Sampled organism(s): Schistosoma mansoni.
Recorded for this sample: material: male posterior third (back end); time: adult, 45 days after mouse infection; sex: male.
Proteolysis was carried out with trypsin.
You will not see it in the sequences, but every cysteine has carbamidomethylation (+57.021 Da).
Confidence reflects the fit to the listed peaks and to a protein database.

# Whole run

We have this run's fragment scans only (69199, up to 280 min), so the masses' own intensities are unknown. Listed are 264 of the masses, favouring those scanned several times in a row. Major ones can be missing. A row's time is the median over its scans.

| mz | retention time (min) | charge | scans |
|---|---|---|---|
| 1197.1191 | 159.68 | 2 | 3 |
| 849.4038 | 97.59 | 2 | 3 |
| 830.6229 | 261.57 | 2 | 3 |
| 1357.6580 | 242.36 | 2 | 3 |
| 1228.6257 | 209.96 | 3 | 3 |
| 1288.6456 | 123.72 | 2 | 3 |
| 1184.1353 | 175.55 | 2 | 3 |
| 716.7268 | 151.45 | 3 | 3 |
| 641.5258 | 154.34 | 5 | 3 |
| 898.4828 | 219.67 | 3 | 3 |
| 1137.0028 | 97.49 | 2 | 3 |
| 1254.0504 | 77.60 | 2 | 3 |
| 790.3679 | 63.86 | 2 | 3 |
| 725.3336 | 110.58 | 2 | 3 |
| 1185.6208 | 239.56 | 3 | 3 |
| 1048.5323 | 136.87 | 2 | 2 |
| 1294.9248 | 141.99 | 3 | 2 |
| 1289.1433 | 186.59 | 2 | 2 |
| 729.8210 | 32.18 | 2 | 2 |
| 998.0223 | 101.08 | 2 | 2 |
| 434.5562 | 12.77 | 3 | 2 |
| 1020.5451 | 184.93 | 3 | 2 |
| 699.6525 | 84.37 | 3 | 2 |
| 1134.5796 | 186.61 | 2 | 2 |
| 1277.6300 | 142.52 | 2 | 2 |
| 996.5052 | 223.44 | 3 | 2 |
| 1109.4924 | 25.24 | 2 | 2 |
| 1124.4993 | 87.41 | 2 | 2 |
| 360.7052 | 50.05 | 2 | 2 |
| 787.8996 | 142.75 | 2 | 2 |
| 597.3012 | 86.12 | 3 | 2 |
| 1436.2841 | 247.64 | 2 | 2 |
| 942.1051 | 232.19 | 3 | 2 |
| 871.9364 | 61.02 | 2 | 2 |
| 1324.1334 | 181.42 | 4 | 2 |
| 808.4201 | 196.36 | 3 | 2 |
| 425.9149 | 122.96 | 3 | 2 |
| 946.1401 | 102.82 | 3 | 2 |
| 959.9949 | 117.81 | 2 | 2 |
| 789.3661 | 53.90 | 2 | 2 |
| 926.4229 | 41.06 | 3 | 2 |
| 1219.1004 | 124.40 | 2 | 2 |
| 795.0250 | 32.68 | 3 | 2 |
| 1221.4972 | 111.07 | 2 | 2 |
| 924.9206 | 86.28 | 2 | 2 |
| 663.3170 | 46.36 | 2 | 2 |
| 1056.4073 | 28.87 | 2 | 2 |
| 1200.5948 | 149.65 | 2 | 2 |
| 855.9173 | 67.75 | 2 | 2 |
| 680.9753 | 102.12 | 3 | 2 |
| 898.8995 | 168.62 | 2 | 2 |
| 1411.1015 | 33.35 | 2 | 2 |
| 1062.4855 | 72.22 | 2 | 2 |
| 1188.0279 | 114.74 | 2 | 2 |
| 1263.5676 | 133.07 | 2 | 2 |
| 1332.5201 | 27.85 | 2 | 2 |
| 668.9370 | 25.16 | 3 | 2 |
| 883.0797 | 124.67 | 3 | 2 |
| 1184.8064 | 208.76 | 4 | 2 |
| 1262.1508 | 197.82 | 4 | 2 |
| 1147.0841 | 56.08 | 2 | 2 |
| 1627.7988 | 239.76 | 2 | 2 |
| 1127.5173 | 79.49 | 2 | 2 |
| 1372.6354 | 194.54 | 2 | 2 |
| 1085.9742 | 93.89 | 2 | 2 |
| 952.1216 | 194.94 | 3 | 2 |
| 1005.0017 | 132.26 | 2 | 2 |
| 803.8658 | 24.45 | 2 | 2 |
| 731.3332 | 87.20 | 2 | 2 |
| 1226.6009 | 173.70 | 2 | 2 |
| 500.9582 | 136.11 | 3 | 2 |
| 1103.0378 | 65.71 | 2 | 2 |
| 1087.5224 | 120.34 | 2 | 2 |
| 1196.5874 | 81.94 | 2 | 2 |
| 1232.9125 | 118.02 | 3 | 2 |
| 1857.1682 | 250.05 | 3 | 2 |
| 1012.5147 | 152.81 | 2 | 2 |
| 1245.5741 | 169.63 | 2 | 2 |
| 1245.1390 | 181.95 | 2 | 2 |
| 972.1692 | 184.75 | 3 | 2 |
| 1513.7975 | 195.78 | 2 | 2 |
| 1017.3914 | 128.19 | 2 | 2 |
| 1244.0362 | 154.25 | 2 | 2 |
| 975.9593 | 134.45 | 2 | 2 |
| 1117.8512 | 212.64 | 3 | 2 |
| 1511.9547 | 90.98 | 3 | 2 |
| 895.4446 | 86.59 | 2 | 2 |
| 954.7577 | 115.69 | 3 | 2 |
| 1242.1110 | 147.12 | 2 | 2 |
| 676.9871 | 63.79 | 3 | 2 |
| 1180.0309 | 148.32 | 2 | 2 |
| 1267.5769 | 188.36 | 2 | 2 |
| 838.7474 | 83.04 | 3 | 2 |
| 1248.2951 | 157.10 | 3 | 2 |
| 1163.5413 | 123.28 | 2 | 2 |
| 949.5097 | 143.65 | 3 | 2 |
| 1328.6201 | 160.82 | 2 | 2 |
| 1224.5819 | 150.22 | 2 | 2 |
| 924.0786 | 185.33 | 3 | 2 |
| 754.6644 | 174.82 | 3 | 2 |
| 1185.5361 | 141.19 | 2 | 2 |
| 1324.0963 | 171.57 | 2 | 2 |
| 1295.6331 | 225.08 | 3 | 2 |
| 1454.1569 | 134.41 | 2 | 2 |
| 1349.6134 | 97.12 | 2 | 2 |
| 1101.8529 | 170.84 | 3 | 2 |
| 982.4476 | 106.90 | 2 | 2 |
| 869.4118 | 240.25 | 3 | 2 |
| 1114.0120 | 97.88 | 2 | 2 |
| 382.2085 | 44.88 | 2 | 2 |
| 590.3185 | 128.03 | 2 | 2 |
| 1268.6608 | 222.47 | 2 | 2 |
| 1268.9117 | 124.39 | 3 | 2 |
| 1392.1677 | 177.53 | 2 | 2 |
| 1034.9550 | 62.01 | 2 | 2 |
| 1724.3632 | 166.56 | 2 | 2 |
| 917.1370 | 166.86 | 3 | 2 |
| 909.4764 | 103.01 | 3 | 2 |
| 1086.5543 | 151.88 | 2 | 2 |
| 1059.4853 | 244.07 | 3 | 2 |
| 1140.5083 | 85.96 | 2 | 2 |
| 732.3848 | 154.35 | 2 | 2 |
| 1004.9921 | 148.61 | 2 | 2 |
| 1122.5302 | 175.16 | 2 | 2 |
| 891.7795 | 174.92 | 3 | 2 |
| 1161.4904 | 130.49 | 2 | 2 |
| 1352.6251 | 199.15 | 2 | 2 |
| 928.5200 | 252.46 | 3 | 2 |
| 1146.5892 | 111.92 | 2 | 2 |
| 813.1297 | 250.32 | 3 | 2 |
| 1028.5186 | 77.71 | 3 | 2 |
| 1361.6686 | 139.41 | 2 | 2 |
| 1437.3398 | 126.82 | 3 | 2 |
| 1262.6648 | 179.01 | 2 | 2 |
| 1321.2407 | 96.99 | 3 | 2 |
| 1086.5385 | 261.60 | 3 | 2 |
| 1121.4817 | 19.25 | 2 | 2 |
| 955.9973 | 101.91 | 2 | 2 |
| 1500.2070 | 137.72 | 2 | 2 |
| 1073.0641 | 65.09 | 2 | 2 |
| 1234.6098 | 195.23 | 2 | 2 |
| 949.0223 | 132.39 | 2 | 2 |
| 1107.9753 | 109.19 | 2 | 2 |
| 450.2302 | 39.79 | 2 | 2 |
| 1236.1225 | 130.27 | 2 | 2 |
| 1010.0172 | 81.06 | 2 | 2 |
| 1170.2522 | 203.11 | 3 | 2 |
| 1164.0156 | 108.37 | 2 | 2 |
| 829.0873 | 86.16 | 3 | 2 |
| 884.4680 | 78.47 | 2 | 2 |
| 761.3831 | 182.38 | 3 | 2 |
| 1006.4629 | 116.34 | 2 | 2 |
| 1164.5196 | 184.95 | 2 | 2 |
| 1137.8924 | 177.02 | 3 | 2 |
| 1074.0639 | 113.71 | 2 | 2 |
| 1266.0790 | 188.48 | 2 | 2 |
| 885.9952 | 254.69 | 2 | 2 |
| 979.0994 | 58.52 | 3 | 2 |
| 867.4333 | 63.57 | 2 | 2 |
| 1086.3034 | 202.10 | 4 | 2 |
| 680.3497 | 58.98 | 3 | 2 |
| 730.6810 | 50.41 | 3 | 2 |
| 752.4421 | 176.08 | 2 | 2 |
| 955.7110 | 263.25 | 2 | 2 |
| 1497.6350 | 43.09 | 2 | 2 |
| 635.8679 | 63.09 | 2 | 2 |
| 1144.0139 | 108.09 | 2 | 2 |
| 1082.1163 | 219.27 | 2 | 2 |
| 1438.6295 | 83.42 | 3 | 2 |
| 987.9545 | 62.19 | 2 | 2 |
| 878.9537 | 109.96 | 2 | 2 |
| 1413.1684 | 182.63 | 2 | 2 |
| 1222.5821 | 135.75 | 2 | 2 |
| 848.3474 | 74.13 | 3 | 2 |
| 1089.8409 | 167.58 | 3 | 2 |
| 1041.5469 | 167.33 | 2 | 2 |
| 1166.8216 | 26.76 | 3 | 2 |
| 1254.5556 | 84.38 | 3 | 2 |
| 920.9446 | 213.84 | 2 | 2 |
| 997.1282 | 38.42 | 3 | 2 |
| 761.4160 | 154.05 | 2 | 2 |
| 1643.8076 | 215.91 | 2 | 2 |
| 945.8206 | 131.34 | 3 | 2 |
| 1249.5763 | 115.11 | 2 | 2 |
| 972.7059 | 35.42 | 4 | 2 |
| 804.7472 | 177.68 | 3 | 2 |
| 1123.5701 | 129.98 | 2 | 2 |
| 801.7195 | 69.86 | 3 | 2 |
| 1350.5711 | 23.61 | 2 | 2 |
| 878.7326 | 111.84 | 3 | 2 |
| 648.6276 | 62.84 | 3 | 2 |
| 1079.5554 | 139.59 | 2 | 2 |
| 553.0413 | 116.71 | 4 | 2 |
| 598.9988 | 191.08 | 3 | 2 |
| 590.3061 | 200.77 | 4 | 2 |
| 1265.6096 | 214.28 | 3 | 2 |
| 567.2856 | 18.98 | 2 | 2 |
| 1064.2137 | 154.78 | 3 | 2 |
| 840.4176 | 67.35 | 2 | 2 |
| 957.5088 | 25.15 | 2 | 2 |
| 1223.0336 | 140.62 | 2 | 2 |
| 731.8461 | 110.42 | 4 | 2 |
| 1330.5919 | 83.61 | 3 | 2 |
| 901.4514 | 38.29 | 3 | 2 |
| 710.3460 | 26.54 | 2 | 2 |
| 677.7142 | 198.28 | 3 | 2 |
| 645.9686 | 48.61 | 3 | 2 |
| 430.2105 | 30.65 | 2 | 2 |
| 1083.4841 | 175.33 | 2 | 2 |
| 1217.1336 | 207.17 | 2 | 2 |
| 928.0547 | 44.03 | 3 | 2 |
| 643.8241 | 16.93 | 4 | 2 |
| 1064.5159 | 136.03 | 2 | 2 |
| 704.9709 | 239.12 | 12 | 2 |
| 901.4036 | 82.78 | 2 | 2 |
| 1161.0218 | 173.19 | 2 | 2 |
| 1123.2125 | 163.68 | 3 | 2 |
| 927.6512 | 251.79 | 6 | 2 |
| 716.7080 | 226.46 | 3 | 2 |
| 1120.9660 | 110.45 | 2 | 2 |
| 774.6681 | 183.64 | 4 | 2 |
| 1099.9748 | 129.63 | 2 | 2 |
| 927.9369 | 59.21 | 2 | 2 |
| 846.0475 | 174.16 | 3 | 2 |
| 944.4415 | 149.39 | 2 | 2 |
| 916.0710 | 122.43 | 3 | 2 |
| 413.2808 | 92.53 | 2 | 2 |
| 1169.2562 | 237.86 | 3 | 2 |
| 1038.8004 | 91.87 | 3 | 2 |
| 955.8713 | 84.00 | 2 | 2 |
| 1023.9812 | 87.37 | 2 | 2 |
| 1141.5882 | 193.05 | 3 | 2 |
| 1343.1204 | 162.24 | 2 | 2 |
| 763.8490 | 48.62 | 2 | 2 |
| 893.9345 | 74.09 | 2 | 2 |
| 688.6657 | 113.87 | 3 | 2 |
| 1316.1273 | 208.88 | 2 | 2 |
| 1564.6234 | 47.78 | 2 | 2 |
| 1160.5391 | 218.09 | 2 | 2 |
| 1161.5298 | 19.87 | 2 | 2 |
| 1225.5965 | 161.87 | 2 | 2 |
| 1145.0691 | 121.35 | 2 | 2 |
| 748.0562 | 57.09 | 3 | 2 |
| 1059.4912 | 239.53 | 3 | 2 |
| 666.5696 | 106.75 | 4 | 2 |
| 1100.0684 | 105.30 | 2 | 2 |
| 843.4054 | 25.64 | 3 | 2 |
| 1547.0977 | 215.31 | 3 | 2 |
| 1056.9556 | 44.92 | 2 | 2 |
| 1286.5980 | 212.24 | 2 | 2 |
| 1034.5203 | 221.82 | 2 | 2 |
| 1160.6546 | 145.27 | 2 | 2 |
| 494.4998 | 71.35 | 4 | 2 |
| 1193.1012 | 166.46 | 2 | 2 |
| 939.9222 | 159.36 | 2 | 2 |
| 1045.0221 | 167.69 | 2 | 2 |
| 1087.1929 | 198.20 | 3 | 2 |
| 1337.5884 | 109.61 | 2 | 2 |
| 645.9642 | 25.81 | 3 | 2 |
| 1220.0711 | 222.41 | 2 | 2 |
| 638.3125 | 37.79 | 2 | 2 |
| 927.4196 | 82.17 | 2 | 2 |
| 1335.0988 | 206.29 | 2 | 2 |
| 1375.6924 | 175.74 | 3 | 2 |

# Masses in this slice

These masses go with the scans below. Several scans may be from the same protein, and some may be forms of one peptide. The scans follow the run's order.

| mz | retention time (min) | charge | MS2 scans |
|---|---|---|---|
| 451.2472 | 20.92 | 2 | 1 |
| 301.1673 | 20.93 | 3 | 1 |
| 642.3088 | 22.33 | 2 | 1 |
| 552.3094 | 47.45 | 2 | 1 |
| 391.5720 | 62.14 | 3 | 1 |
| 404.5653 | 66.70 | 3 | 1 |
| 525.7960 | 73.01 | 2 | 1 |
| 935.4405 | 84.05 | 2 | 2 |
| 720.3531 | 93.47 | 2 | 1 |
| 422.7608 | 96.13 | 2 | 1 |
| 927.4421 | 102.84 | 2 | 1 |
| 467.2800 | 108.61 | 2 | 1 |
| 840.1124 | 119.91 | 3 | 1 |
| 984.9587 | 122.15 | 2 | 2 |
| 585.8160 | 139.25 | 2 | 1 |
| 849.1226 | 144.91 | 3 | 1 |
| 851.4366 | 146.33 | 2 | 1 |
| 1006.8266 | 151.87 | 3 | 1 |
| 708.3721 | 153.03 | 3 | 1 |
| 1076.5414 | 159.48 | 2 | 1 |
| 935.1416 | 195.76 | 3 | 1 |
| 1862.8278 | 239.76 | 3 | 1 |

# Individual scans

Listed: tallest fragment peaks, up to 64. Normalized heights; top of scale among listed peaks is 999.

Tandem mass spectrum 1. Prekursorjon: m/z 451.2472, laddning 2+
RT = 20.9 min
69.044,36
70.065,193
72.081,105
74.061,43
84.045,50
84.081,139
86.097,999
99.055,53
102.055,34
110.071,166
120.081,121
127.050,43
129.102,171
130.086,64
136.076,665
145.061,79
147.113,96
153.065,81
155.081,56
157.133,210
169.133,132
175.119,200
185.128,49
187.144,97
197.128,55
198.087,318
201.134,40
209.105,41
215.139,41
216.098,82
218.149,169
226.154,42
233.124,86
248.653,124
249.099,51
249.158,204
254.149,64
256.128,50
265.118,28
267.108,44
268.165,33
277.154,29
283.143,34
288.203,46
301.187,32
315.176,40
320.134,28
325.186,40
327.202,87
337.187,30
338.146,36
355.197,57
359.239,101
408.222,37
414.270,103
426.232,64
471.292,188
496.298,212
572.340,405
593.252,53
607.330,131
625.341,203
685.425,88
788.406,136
Fragment matches:
175.119 → y1 +R
288.203 → y2 +L
359.239 → y3 +A
496.298 → y4 +H
248.653 → y4(2+)
625.341 → y5 +E
788.406 → y6 +Y
277.154 → b2 +LY
607.330 → y5-H2O
249.158 → a2
157.133 → AL-CO internal
185.128 → AL internal
209.105 → HA internal
249.099 → EH-H2O internal
267.108 → EH internal
320.134 → EHA-H2O internal
338.146 → EHA internal
84.045 → E-H2O immonium
86.097 → L/I immonium
102.055 → E immonium
110.071 → H immonium
136.076 → Y immonium
Top candidate: LYEHALR [very strong, 99%]
Source protein: Proteasome regulatory subunit-related (G4LX66)
Likely interfering peptide: GSAITGPVAK/2 at m/z 450.76, with b2 145.061, y1 147.113, b3 216.098, y2 218.149, y4 414.270, y5 471.292, y6 572.340, y7 685.425

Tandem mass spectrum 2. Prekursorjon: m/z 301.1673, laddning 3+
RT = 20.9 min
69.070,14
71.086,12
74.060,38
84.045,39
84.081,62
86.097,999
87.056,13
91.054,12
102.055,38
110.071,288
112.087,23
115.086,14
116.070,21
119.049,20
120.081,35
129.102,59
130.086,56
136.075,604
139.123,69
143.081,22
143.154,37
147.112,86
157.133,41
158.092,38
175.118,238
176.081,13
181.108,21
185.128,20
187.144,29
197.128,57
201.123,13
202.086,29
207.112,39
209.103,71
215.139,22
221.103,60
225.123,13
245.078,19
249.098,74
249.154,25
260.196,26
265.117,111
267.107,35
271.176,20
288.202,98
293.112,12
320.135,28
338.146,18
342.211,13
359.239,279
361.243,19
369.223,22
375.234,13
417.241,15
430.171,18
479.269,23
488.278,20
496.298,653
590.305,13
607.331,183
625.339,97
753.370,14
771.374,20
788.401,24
Same neutral mass as scan 1, in a different charge state and at about the same time. Shared peaks include scan 1's y1, y2, y3, y4, y5 and y6.
Fragment matches:
175.118 → y1 +R
288.202 → y2 +L
359.239 → y3 +A
496.298 → y4 +H
625.339 → y5 +E
788.401 → y6 +Y
158.092 → y1-NH3
271.176 → y2-NH3
342.211 → y3-NH3
479.269 → y4-NH3
607.331 → y5-H2O
771.374 → y6-NH3
157.133 → AL-CO internal
181.108 → HA-CO internal
185.128 → AL internal
209.103 → HA internal
249.098 → EH-H2O internal
265.117 → YE-CO internal
267.107 → EH internal
293.112 → YE internal
320.135 → EHA-H2O internal
338.146 → EHA internal
430.171 → YEH internal
84.045 → E-H2O immonium
86.097 → L/I immonium
102.055 → E immonium
110.071 → H immonium
112.087 → R-NH3 immonium
136.075 → Y immonium
Top candidate: LYEHALR [very strong, 99%]
Source protein: Proteasome regulatory subunit-related (G4LX66)

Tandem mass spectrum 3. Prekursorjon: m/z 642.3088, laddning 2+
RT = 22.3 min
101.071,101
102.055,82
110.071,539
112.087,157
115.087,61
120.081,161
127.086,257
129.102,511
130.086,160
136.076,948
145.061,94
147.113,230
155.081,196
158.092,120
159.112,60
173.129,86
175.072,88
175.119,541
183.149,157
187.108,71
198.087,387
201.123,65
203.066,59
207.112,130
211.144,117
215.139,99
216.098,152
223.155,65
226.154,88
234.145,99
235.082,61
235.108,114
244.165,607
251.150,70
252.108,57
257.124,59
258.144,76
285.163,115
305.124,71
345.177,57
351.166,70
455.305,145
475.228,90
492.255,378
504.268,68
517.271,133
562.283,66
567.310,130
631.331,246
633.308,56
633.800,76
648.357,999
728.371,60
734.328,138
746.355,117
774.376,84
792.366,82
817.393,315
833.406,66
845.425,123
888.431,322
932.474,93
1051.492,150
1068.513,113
Fragment matches:
175.119 → y1 +R
492.255 → y4 +PYG
648.357 → y5 +R
1068.513 → y9
145.061 → b2 +GS
216.098 → b3 +A
792.366 → b8
158.092 → y1-NH3
475.228 → y4-NH3
631.331 → y5-NH3
746.355 → y6-NH3
817.393 → y7-NH3
888.431 → y8-NH3
1051.492 → y9-NH3
198.087 → b3-H2O
633.308 → precursor-H2O(2+)
633.800 → precursor-NH3(2+)
207.112 → AY-CO internal
235.108 → AY internal
112.087 → R-NH3 immonium
136.076 → Y immonium
Top candidate: GSAYAADRPYGR [strong, 90%]
Source protein: Cold shock domain protein A, putative (G4LXC4)

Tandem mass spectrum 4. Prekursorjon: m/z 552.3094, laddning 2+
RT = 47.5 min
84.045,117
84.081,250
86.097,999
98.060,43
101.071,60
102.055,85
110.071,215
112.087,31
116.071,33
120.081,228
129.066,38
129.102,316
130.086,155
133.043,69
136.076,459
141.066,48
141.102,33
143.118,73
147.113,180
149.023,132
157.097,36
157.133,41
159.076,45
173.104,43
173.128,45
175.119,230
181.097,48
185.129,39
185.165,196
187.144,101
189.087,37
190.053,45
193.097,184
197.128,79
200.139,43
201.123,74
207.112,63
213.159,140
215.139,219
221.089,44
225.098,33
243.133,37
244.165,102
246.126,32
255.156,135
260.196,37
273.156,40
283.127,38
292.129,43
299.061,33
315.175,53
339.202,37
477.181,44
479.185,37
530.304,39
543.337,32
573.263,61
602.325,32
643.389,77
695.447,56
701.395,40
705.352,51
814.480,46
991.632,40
Fragment matches:
147.113 → y1 +K
260.196 → y2 +I
243.133 → b2 +EL
129.102 → y1-H2O
130.086 → y1-NH3
102.055 → a1
215.139 → a2
84.045 → E-H2O immonium
84.081 → K-NH3 immonium
86.097 → L/I immonium
110.071 → H immonium
136.076 → Y immonium
Top candidate: ELLSHTYIK [strong, 85%]; another sequence or form [very weak, 15%]
Source protein: non-specific serine/threonine protein kinase (G4LW63)

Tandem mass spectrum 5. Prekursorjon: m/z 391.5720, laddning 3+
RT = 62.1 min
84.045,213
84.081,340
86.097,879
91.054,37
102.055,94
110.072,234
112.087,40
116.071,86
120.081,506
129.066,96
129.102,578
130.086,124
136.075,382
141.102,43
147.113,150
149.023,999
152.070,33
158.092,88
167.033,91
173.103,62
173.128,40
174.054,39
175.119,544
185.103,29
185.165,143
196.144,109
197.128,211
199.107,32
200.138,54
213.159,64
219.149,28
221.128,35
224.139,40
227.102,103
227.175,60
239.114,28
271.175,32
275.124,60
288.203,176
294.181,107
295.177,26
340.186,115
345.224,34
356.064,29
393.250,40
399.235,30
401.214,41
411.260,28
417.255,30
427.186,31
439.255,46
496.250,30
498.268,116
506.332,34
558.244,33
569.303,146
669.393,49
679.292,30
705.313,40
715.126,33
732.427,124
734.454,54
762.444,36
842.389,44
Fragment matches:
147.113 → y1 +K
294.181 → y2 +F
393.250 → y3 +V
197.128 → y3(2+)
506.332 → y4 +L
732.427 → y6 +PE
129.102 → y1-H2O
130.086 → y1-NH3
224.139 → b2-H2O
295.177 → b3-H2O
762.444 → b7-H2O
340.186 → PEL internal
439.255 → PELV internal
84.045 → E-H2O immonium
84.081 → K-NH3 immonium
86.097 → L/I immonium
102.055 → E immonium
120.081 → F immonium
Top candidate: QIAKPELVFK [very strong, 99%]
Source protein: Putative wd-repeat protein (A0A3Q0KGU6)

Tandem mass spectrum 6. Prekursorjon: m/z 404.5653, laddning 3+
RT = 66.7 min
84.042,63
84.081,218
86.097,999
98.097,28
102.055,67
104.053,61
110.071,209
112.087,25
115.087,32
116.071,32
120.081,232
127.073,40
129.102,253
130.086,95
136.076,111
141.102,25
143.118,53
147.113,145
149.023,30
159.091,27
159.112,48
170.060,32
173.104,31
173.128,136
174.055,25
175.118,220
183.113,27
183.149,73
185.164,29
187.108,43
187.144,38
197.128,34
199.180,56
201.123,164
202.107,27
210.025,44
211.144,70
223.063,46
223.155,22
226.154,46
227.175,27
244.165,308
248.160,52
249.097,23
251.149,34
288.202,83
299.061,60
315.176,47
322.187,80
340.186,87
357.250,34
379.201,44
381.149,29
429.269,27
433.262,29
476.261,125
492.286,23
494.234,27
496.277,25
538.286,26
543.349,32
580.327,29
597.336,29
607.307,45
Fragment matches:
147.113 → y1 +K
248.160 → y2 +T
379.201 → y3 +M
492.286 → y4 +L
494.234 → b4
129.102 → y1-H2O
130.086 → y1-NH3
116.071 → y2-NH3(2+)
381.149 → NEH internal
84.081 → K-NH3 immonium
86.097 → L/I immonium
102.055 → E immonium
104.053 → M immonium
110.071 → H immonium
Top candidate: LNEHLILMTK [very strong, 99%]
Source protein: Proteasome regulatory subunit-related (G4LX66)

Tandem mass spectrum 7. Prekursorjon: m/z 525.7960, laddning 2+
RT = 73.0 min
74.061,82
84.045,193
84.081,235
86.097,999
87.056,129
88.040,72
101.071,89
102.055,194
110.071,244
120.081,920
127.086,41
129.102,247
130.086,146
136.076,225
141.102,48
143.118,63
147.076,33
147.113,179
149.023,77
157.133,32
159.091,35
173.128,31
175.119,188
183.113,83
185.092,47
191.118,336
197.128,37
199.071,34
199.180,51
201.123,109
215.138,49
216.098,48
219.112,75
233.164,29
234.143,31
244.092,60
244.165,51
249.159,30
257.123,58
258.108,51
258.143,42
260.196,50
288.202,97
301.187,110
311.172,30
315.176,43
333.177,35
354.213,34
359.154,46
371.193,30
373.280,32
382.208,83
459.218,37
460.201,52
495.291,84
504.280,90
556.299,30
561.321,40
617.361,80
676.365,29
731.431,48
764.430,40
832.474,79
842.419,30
Fragment matches:
147.113 → y1 +K
260.196 → y2 +L
373.280 → y3 +L
731.431 → y6 +TQE
832.474 → y7 +T
219.112 → b2 +AF
129.102 → y1-H2O
130.086 → y1-NH3
191.118 → a2
258.108 → QE internal
359.154 → TQE internal
371.193 → QEL internal
460.201 → TTQE internal
74.061 → T immonium
84.045 → E-H2O immonium
84.081 → K-NH3 immonium
86.097 → L/I immonium
101.071 → Q immonium
102.055 → E immonium
120.081 → F immonium
Top candidate: AFTTQELLK [very strong, 99%]
Source protein: Proteasome regulatory subunit-related (G4LX66)

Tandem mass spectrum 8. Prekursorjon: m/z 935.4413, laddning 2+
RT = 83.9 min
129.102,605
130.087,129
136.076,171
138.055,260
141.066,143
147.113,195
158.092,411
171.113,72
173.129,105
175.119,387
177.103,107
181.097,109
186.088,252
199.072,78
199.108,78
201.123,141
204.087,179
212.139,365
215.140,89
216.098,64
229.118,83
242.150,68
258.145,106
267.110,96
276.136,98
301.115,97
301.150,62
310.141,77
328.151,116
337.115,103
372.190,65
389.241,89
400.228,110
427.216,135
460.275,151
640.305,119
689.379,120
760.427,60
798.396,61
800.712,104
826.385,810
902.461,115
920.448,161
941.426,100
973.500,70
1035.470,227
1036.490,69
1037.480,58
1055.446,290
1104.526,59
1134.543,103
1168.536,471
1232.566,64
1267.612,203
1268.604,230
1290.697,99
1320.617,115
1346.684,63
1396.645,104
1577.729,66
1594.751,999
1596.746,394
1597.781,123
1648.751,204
Fragment matches:
175.119 → y1 +R
640.305 → y5
826.385 → y6 +W
941.426 → y7 +D
1055.446 → y8 +N
1168.536 → y9 +L
1267.612 → y10 +V
1396.645 → y11 +E
276.136 → b2 +KM[+15.9949]
1594.751 → b13
158.092 → y1-NH3
1577.729 → y13-NH3
212.139 → b2-CH4SO
798.396 → b7-NH3
310.141 → PTE-H2O internal
328.151 → PTE internal
427.216 → PTEV internal
136.076 → Y immonium
1268.604 → y10 13C
Top candidate: KM[+15.9949]PTEVLNDWSYNTR [very strong, 99%]
Source protein: Proteasome regulatory subunit-related (G4LX66)

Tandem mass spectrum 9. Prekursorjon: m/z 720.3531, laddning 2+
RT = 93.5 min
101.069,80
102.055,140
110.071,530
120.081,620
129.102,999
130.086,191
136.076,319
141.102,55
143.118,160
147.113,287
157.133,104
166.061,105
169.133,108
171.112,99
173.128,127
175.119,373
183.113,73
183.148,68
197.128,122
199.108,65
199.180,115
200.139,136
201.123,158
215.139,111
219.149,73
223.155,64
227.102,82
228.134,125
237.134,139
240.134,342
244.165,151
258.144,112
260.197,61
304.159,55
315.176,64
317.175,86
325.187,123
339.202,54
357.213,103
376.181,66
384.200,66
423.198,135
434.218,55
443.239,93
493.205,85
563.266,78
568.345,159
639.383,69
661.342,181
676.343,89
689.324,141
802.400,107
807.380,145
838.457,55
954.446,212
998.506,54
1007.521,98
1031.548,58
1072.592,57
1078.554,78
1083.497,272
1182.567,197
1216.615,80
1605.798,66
Fragment matches:
175.119 → y1 +R
434.218 → y3 +QM
563.266 → y4 +E
676.343 → y5 +L
807.380 → y6 +M
954.446 → y7 +F
1083.497 → y8 +E
1182.567 → y9 +V
258.144 → b2 +EK
357.213 → b3 +V
240.134 → b2-H2O
339.202 → b3-H2O
102.055 → a1
120.081 → F immonium
Top candidate: EKVEFMLEQMR [very strong, 99%]
Source protein: Proteasome regulatory subunit-related (G4LX66)

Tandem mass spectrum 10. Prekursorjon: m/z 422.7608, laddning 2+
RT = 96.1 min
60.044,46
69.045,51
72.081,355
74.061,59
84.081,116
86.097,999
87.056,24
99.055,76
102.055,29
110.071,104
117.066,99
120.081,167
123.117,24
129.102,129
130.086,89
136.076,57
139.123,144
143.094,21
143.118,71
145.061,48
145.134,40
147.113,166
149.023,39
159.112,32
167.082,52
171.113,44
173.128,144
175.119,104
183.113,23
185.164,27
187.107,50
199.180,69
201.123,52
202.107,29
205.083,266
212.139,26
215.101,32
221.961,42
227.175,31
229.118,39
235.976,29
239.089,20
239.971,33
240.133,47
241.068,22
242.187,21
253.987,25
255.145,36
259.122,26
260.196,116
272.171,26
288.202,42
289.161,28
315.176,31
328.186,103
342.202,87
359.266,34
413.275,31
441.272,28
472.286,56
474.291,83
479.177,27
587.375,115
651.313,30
Fragment matches:
147.113 → y1 +K
260.196 → y2 +I
359.266 → y3 +V
474.291 → y4 +D
587.375 → y5 +L
145.061 → b2 +GS
129.102 → y1-H2O
130.086 → y1-NH3
242.187 → y2-H2O
240.133 → b3-H2O
117.066 → a2
173.128 → SL-CO internal
183.113 → SL-H2O internal
187.107 → DV-CO internal
199.180 → LL-CO internal
201.123 → SL internal
215.101 → DV internal
227.175 → LL internal
229.118 → LD internal
328.186 → LDV internal
342.202 → LLD internal
441.272 → LLDV internal
60.044 → S immonium
72.081 → V immonium
84.081 → K-NH3 immonium
86.097 → L/I immonium
Top candidate: GSLLDVIK [very strong, 99%]
Source protein: non-specific serine/threonine protein kinase (G4LW63)

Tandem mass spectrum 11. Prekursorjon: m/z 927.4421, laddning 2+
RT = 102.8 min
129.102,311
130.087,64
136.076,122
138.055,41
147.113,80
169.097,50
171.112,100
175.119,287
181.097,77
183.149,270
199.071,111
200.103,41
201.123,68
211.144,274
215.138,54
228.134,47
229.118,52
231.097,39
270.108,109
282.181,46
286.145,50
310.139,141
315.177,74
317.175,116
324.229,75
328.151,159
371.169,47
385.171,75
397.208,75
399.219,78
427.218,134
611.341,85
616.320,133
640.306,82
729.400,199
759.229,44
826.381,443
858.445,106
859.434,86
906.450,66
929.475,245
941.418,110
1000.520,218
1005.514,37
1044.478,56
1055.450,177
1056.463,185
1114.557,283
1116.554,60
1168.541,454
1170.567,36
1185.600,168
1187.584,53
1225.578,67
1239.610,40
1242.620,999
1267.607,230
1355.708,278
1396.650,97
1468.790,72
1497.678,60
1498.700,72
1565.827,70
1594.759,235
Against scan 8, this peptide measures about 16.00 Da lighter. Shared peaks include scan 8's y1, y5, y6, y7, y8, y9, y10 and y11.
Fragment matches:
175.119 → y1 +R
640.306 → y5
826.381 → y6 +W
941.418 → y7 +D
1055.450 → y8 +N
1168.541 → y9 +L
1267.607 → y10 +V
1396.650 → y11 +E
1497.678 → y12 +T
1594.759 → y13 +P
310.139 → PTE-H2O internal
328.151 → PTE internal
427.218 → PTEV internal
136.076 → Y immonium
Top candidate: KMPTEVLNDWSYNTR [very strong, 99%]
Source protein: Proteasome regulatory subunit-related (G4LX66)
Likely interfering peptide: DTAPLLGANAAELNAQQR/2 at m/z 926.98, with b4 385.171, b6 611.341, y5 616.320, y6 729.400, y7 858.445, y8 929.475, y9 1000.520, y10 1114.557, y11 1185.600, y12 1242.620, y13 1355.708, y14 1468.790

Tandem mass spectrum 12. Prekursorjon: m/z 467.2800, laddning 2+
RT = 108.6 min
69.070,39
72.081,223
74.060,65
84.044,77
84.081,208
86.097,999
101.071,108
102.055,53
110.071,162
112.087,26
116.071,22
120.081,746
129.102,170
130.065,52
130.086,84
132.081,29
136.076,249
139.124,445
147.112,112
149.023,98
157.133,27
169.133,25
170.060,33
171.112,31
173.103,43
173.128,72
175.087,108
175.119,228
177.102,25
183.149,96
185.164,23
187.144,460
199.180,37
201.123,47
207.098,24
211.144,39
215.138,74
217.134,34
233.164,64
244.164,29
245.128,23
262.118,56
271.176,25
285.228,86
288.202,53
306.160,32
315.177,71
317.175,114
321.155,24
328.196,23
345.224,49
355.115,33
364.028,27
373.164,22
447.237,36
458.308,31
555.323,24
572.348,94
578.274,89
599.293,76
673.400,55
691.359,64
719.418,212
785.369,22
Fragment matches:
175.119 → y1 +R
288.202 → y2 +I
345.224 → y3 +G
458.308 → y4 +L
572.348 → y5 +N
719.418 → y6 +F
215.138 → b2 +TL
271.176 → y2-NH3
328.196 → y3-NH3
555.323 → y5-NH3
74.060 → a1
187.144 → a2
171.112 → LG internal
262.118 → FN internal
86.097 → L/I immonium
112.087 → R-NH3 immonium
120.081 → F immonium
Top candidate: TLFNLGIR [very strong, 99%]
Source protein: Palmitoyltransferase (G4VJH0)

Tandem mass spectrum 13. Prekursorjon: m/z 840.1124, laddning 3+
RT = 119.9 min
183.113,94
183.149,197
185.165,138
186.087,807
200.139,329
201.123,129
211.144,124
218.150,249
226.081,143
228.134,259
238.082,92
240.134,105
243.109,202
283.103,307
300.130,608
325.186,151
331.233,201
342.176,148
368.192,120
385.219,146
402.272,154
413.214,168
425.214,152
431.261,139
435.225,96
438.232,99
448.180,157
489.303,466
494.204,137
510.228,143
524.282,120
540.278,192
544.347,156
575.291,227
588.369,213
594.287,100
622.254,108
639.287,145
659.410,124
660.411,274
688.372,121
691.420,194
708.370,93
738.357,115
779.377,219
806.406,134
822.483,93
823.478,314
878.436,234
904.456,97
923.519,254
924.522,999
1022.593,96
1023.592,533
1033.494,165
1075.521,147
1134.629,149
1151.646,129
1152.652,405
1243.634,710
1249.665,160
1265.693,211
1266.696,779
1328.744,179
Fragment matches:
218.150 → y2 +AK
438.232 → y4 +GY
575.291 → y5 +H
688.372 → y6 +L
904.456 → y8 +SE
1033.494 → y9 +E
1243.634 → y11 +PI
200.139 → y2-H2O
201.123 → y2-NH3
185.165 → a2
Top candidate: VLPLNSQPAAGQVPIESELHGYAK [strong, 90%]
Source protein: non-specific serine/threonine protein kinase (G4LW63)
Likely interfering peptide: GQNLNQVTYAVSALAK/2 at m/z 838.95, with b2 186.087, b3 300.130, y3 331.233, y4 402.272, b4 413.214, y5 489.303, y6 588.369, y7 659.410, y9 923.519, y10 1022.593

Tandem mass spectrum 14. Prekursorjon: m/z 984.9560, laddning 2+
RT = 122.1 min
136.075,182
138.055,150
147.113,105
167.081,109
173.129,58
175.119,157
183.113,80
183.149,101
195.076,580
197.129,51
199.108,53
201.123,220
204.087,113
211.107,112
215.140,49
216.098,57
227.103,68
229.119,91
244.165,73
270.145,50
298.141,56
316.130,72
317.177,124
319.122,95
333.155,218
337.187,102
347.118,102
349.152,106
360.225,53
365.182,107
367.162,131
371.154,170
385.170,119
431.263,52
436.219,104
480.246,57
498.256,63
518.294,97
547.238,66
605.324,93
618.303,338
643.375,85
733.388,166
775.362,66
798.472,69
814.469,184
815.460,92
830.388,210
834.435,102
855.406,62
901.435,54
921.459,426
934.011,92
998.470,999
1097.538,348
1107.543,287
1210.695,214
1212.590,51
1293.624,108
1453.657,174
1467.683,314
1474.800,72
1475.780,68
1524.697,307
Fragment matches:
147.113 → y1 +K
360.225 → y3 +NV
431.263 → y4 +A
518.294 → y5 +S
605.324 → y6 +S
733.388 → y8 +GA
834.435 → y9 +T
921.459 → y10 +S
1107.543 → y11 +W
1293.624 → y12 +W
1453.657 → y13 +C
229.119 → b2 +EV
775.362 → y14-NH3(2+)
211.107 → b2-H2O
298.141 → b3-H2O
385.170 → b4-H2O
498.256 → b5-H2O
201.123 → a2
216.098 → GAS internal
547.238 → SICW internal
Top candidate: EVSSICWWSTGASSANVK [very strong, 99%]
Source protein: Putative wd-repeat protein (A0A3Q0KGU6)

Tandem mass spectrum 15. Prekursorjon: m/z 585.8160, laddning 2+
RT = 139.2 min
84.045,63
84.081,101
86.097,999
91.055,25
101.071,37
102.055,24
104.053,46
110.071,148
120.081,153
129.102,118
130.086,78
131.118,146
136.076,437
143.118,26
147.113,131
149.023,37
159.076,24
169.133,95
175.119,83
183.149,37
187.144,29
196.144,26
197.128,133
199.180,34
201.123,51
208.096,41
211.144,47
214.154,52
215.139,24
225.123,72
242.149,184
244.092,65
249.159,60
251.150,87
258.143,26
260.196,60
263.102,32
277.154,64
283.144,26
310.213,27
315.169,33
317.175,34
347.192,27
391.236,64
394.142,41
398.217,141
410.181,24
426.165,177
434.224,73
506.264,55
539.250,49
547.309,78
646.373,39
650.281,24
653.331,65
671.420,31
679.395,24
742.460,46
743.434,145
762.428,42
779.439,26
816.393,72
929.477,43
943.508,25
Fragment matches:
147.113 → y1 +K
260.196 → y2 +L
391.236 → y3 +M
506.264 → y4 +D
653.331 → y5 +F
816.393 → y6 +Y
929.477 → y7 +I
242.149 → b2 +IQ
129.102 → y1-H2O
130.086 → y1-NH3
225.123 → b2-NH3
214.154 → a2
249.159 → IY-CO internal
263.102 → FD internal
277.154 → IY internal
394.142 → FDM internal
426.165 → YFD internal
539.250 → IYFD internal
84.045 → Q-NH3 immonium
84.081 → K-NH3 immonium
86.097 → L/I immonium
101.071 → Q immonium
104.053 → M immonium
120.081 → F immonium
136.076 → Y immonium
Top candidate: IQIYFDMLK [very strong, 99%]
Source protein: Proteasome regulatory subunit-related (G4LX66)

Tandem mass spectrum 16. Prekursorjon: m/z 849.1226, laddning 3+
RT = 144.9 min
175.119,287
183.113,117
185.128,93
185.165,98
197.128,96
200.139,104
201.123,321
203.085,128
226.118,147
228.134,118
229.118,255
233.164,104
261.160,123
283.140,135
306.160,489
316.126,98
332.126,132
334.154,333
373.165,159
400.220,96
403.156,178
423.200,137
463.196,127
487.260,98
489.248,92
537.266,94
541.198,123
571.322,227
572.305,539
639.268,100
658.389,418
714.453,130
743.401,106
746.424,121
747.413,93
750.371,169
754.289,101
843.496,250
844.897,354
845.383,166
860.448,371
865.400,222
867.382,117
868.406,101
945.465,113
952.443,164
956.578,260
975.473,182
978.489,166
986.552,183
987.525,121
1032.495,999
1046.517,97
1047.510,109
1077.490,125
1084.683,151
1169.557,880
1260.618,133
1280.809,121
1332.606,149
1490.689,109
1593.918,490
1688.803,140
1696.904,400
Fragment matches:
175.119 → y1 +R
714.453 → y6
843.496 → y7 +E
956.578 → y8 +L
1084.683 → y9 +K
1280.809 → y11 +PV
1593.918 → y14 +PSE
203.085 → b2 +AM
332.126 → b3 +E
952.443 → b8
Top candidate: AMEYLDKTPSEPVKLELIEALR [strong, 90%]
Source protein: Proteasome regulatory subunit-related (G4LX66)

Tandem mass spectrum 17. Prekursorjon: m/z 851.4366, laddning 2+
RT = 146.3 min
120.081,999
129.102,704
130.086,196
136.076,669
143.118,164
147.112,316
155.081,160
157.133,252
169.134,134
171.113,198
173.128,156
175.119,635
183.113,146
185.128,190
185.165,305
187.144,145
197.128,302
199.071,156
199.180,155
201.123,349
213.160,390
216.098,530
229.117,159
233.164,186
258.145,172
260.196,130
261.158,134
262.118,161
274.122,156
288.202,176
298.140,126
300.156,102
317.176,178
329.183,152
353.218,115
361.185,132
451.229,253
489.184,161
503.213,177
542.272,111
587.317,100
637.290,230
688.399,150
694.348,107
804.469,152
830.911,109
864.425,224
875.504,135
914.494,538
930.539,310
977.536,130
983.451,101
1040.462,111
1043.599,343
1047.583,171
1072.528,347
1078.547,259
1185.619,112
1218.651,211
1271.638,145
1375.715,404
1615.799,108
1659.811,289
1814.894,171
Fragment matches:
175.119 → y1 +R
688.399 → y6
930.539 → y8 +LE
1043.599 → y9 +I
199.071 → b2-H2O
Top candidate: ESEQNAILEAIVTER [strong, 90%]
Source protein: Palmitoyltransferase (G4VJH0)

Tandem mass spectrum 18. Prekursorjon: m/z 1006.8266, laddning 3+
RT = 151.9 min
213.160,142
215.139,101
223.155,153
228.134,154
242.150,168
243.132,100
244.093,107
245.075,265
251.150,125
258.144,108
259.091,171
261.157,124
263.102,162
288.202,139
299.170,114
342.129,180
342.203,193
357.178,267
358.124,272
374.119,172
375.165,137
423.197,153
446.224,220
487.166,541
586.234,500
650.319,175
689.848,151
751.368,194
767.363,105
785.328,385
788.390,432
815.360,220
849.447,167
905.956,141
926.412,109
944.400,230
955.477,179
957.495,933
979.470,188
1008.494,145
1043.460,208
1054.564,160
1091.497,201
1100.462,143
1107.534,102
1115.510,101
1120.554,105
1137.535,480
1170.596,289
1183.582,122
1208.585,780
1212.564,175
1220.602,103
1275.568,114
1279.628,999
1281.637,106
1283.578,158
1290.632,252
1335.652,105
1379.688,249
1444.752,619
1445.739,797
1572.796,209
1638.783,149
Fragment matches:
423.197 → y3 +M[+15.9949]EK
815.360 → y7
944.400 → y8 +E
1043.460 → y9 +V
905.956 → y16(2+)
1212.564 → y23(2+)
767.363 → b7
1137.535 → b11
1208.585 → b12 +A
1279.628 → b13 +A
689.848 → b14(2+) +V
258.144 → y2-H2O
446.224 → y4-CH4SO
979.470 → y9-CH4SO
1107.534 → y10-CH4SO
242.150 → AAV internal
357.178 → LQD internal
Top candidate: IKESHGDIEGAAAVLQDLQVETFGSM[+15.9949]EK [strong, 90%]
Source protein: Proteasome regulatory subunit-related (G4LX66)

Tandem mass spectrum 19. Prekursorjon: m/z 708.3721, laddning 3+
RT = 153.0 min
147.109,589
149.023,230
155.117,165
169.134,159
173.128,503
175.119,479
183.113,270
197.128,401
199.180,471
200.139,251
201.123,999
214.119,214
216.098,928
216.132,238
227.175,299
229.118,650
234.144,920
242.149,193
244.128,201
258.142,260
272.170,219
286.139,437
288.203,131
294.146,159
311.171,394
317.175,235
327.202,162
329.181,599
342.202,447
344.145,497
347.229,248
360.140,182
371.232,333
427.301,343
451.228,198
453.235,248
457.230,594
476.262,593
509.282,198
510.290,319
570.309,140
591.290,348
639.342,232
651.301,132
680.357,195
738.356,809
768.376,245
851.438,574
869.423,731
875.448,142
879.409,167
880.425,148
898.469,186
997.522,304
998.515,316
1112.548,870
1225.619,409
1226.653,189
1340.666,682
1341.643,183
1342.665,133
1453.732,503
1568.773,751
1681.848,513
Fragment matches:
234.144 → y2 +SK
347.229 → y3 +L
510.290 → y4 +Y
639.342 → y5 +E
768.376 → y6 +E
869.423 → y7 +T
997.522 → y8 +K
1112.548 → y9 +D
1225.619 → y10 +I
1340.666 → y11 +D
1453.732 → y12 +L
1568.773 → y13 +D
1681.848 → y14 +L
201.123 → b2 +LS
329.181 → b3 +Q
216.132 → y2-H2O
183.113 → b2-H2O
311.171 → b3-H2O
880.425 → b15-NH3(2+)
173.128 → a2
199.180 → LL-CO internal
216.098 → SQ internal
227.175 → LL internal
229.118 → LD internal
242.149 → QL internal
244.128 → DK internal
342.202 → LLD internal
344.145 → DLD internal
360.140 → TEE internal
457.230 → LDLD internal
Top candidate: LSQLLDLDIDKTEEYLSK [very strong, 99%]
Source protein: Proteasome regulatory subunit-related (G4LX66)

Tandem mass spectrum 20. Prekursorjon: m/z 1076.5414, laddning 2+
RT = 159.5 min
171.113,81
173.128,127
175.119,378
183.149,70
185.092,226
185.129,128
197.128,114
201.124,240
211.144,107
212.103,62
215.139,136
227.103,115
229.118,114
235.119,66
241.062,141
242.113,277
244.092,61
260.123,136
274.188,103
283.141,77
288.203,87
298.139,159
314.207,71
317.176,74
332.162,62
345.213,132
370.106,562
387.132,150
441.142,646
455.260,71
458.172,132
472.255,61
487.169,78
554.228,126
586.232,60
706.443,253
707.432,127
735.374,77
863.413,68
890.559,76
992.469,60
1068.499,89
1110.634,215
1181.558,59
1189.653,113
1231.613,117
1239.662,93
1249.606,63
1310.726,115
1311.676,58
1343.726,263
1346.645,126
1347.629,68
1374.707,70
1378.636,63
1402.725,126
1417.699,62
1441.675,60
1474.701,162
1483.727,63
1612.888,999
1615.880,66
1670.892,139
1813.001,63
Fragment matches:
735.374 → y6
863.413 → y7 +Q
992.469 → y8 +E
1249.606 → y11 +SAV
1378.636 → y12 +E
201.124 → b2 +SL
314.207 → b3 +L
1417.699 → b14
1231.613 → y11-H2O
173.128 → a2
Top candidate: SLLAAGNFESAVEQCVSLEK [strong, 90%]
Source protein: Proteasome regulatory subunit-related (G4LX66)

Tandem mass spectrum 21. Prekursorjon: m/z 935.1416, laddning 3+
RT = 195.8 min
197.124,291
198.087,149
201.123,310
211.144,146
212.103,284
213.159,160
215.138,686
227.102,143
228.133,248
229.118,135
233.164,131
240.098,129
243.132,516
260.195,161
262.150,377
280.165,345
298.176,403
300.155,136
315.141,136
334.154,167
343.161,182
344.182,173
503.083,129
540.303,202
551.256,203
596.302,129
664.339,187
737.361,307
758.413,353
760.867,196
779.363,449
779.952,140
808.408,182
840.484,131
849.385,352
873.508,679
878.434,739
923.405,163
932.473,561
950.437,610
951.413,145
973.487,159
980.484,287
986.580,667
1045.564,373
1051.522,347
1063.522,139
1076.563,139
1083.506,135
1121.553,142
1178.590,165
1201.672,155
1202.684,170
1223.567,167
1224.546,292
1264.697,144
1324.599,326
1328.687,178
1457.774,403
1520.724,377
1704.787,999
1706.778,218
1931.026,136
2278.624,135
Fragment matches:
849.385 → y7
950.437 → y8 +T
1063.522 → y9 +I
1223.567 → y10 +C
1324.599 → y11 +T
1520.724 → y13 +PV
760.867 → y13(2+)
1704.787 → y15 +PS
1328.687 → y23(2+)
334.154 → b2 +FW
1178.590 → y21-NH3(2+)
280.165 → PTV-H2O internal
298.176 → PTV internal
540.303 → PTVIE internal
Top candidate: FWPTVIELLPSPVTCITYSAESHR [strong, 90%]
Source protein: Putative wd-repeat protein (A0A3Q0KGU6)

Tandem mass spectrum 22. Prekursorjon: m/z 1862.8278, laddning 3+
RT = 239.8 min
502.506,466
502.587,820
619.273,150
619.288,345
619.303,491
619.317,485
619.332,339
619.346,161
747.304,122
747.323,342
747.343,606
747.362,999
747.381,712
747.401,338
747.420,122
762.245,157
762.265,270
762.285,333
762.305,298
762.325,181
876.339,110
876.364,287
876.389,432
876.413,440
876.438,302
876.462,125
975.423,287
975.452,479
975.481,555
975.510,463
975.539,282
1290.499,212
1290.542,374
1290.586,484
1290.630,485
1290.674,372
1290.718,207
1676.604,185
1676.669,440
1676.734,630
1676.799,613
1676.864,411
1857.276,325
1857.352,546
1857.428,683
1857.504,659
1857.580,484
Fragment matches: nothing assigned
Top candidate: no confident match

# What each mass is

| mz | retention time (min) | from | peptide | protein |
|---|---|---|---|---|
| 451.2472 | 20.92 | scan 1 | LYEHALR | Proteasome regulatory subunit-related (G4LX66) |
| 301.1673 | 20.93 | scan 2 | LYEHALR | Proteasome regulatory subunit-related (G4LX66) |
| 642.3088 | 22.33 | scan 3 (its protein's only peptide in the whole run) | GSAYAADRPYGR | Cold shock domain protein A, putative (G4LXC4) (rests on one peptide) |
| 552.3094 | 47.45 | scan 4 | ELLSHTYIK | non-specific serine/threonine protein kinase (G4LW63) |
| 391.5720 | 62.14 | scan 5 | QIAKPELVFK | Putative wd-repeat protein (A0A3Q0KGU6) |
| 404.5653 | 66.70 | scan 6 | LNEHLILMTK | Proteasome regulatory subunit-related (G4LX66) |
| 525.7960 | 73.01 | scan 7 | AFTTQELLK | Proteasome regulatory subunit-related (G4LX66) |
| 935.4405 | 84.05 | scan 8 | KM[+15.9949]PTEVLNDWSYNTR | Proteasome regulatory subunit-related (G4LX66) |
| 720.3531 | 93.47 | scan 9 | EKVEFMLEQMR | Proteasome regulatory subunit-related (G4LX66) |
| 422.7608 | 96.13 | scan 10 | GSLLDVIK | non-specific serine/threonine protein kinase (G4LW63) |
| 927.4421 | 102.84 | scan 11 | KMPTEVLNDWSYNTR | Proteasome regulatory subunit-related (G4LX66) |
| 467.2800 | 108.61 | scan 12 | TLFNLGIR | Palmitoyltransferase (G4VJH0) |
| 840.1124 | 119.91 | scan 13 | VLPLNSQPAAGQVPIESELHGYAK | non-specific serine/threonine protein kinase (G4LW63) |
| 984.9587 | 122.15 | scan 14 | EVSSICWWSTGASSANVK | Putative wd-repeat protein (A0A3Q0KGU6) |
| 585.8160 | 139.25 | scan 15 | IQIYFDMLK | Proteasome regulatory subunit-related (G4LX66) |
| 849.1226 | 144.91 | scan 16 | AMEYLDKTPSEPVKLELIEALR | Proteasome regulatory subunit-related (G4LX66) |
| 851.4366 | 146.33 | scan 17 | ESEQNAILEAIVTER | Palmitoyltransferase (G4VJH0) |
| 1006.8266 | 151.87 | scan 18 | IKESHGDIEGAAAVLQDLQVETFGSM[+15.9949]EK | Proteasome regulatory subunit-related (G4LX66) |
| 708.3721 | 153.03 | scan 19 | LSQLLDLDIDKTEEYLSK | Proteasome regulatory subunit-related (G4LX66) |
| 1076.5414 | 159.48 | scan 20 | SLLAAGNFESAVEQCVSLEK | Proteasome regulatory subunit-related (G4LX66) |
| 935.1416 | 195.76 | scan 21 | FWPTVIELLPSPVTCITYSAESHR | Putative wd-repeat protein (A0A3Q0KGU6) |
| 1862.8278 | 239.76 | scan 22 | no label | - |

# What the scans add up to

- Scans 1, 2, 6, 7, 8, 9, 11, 15, 16, 18, 19 and 20: 10 peptides of Proteasome regulatory subunit-related (G4LX66). These scans cover residues 26-45, 76-85, 101-122, 145-172, 174-184, 292-309, 316-322, 368-385 and 409-423 of its 445 residues.
- Scans 4, 10 and 13: 3 peptides of non-specific serine/threonine protein kinase (G4LW63). These scans cover residues 109-116, 298-306 and 596-619 of its 632 residues.
- Scans 5, 14 and 21: 3 peptides of Putative wd-repeat protein (A0A3Q0KGU6). These scans cover residues 11-20, 60-83 and 249-266 of its 421 residues.
- Scans 12 and 17: 2 peptides of Palmitoyltransferase (G4VJH0). These scans cover residues 101-115 and 261-268 of its 334 residues.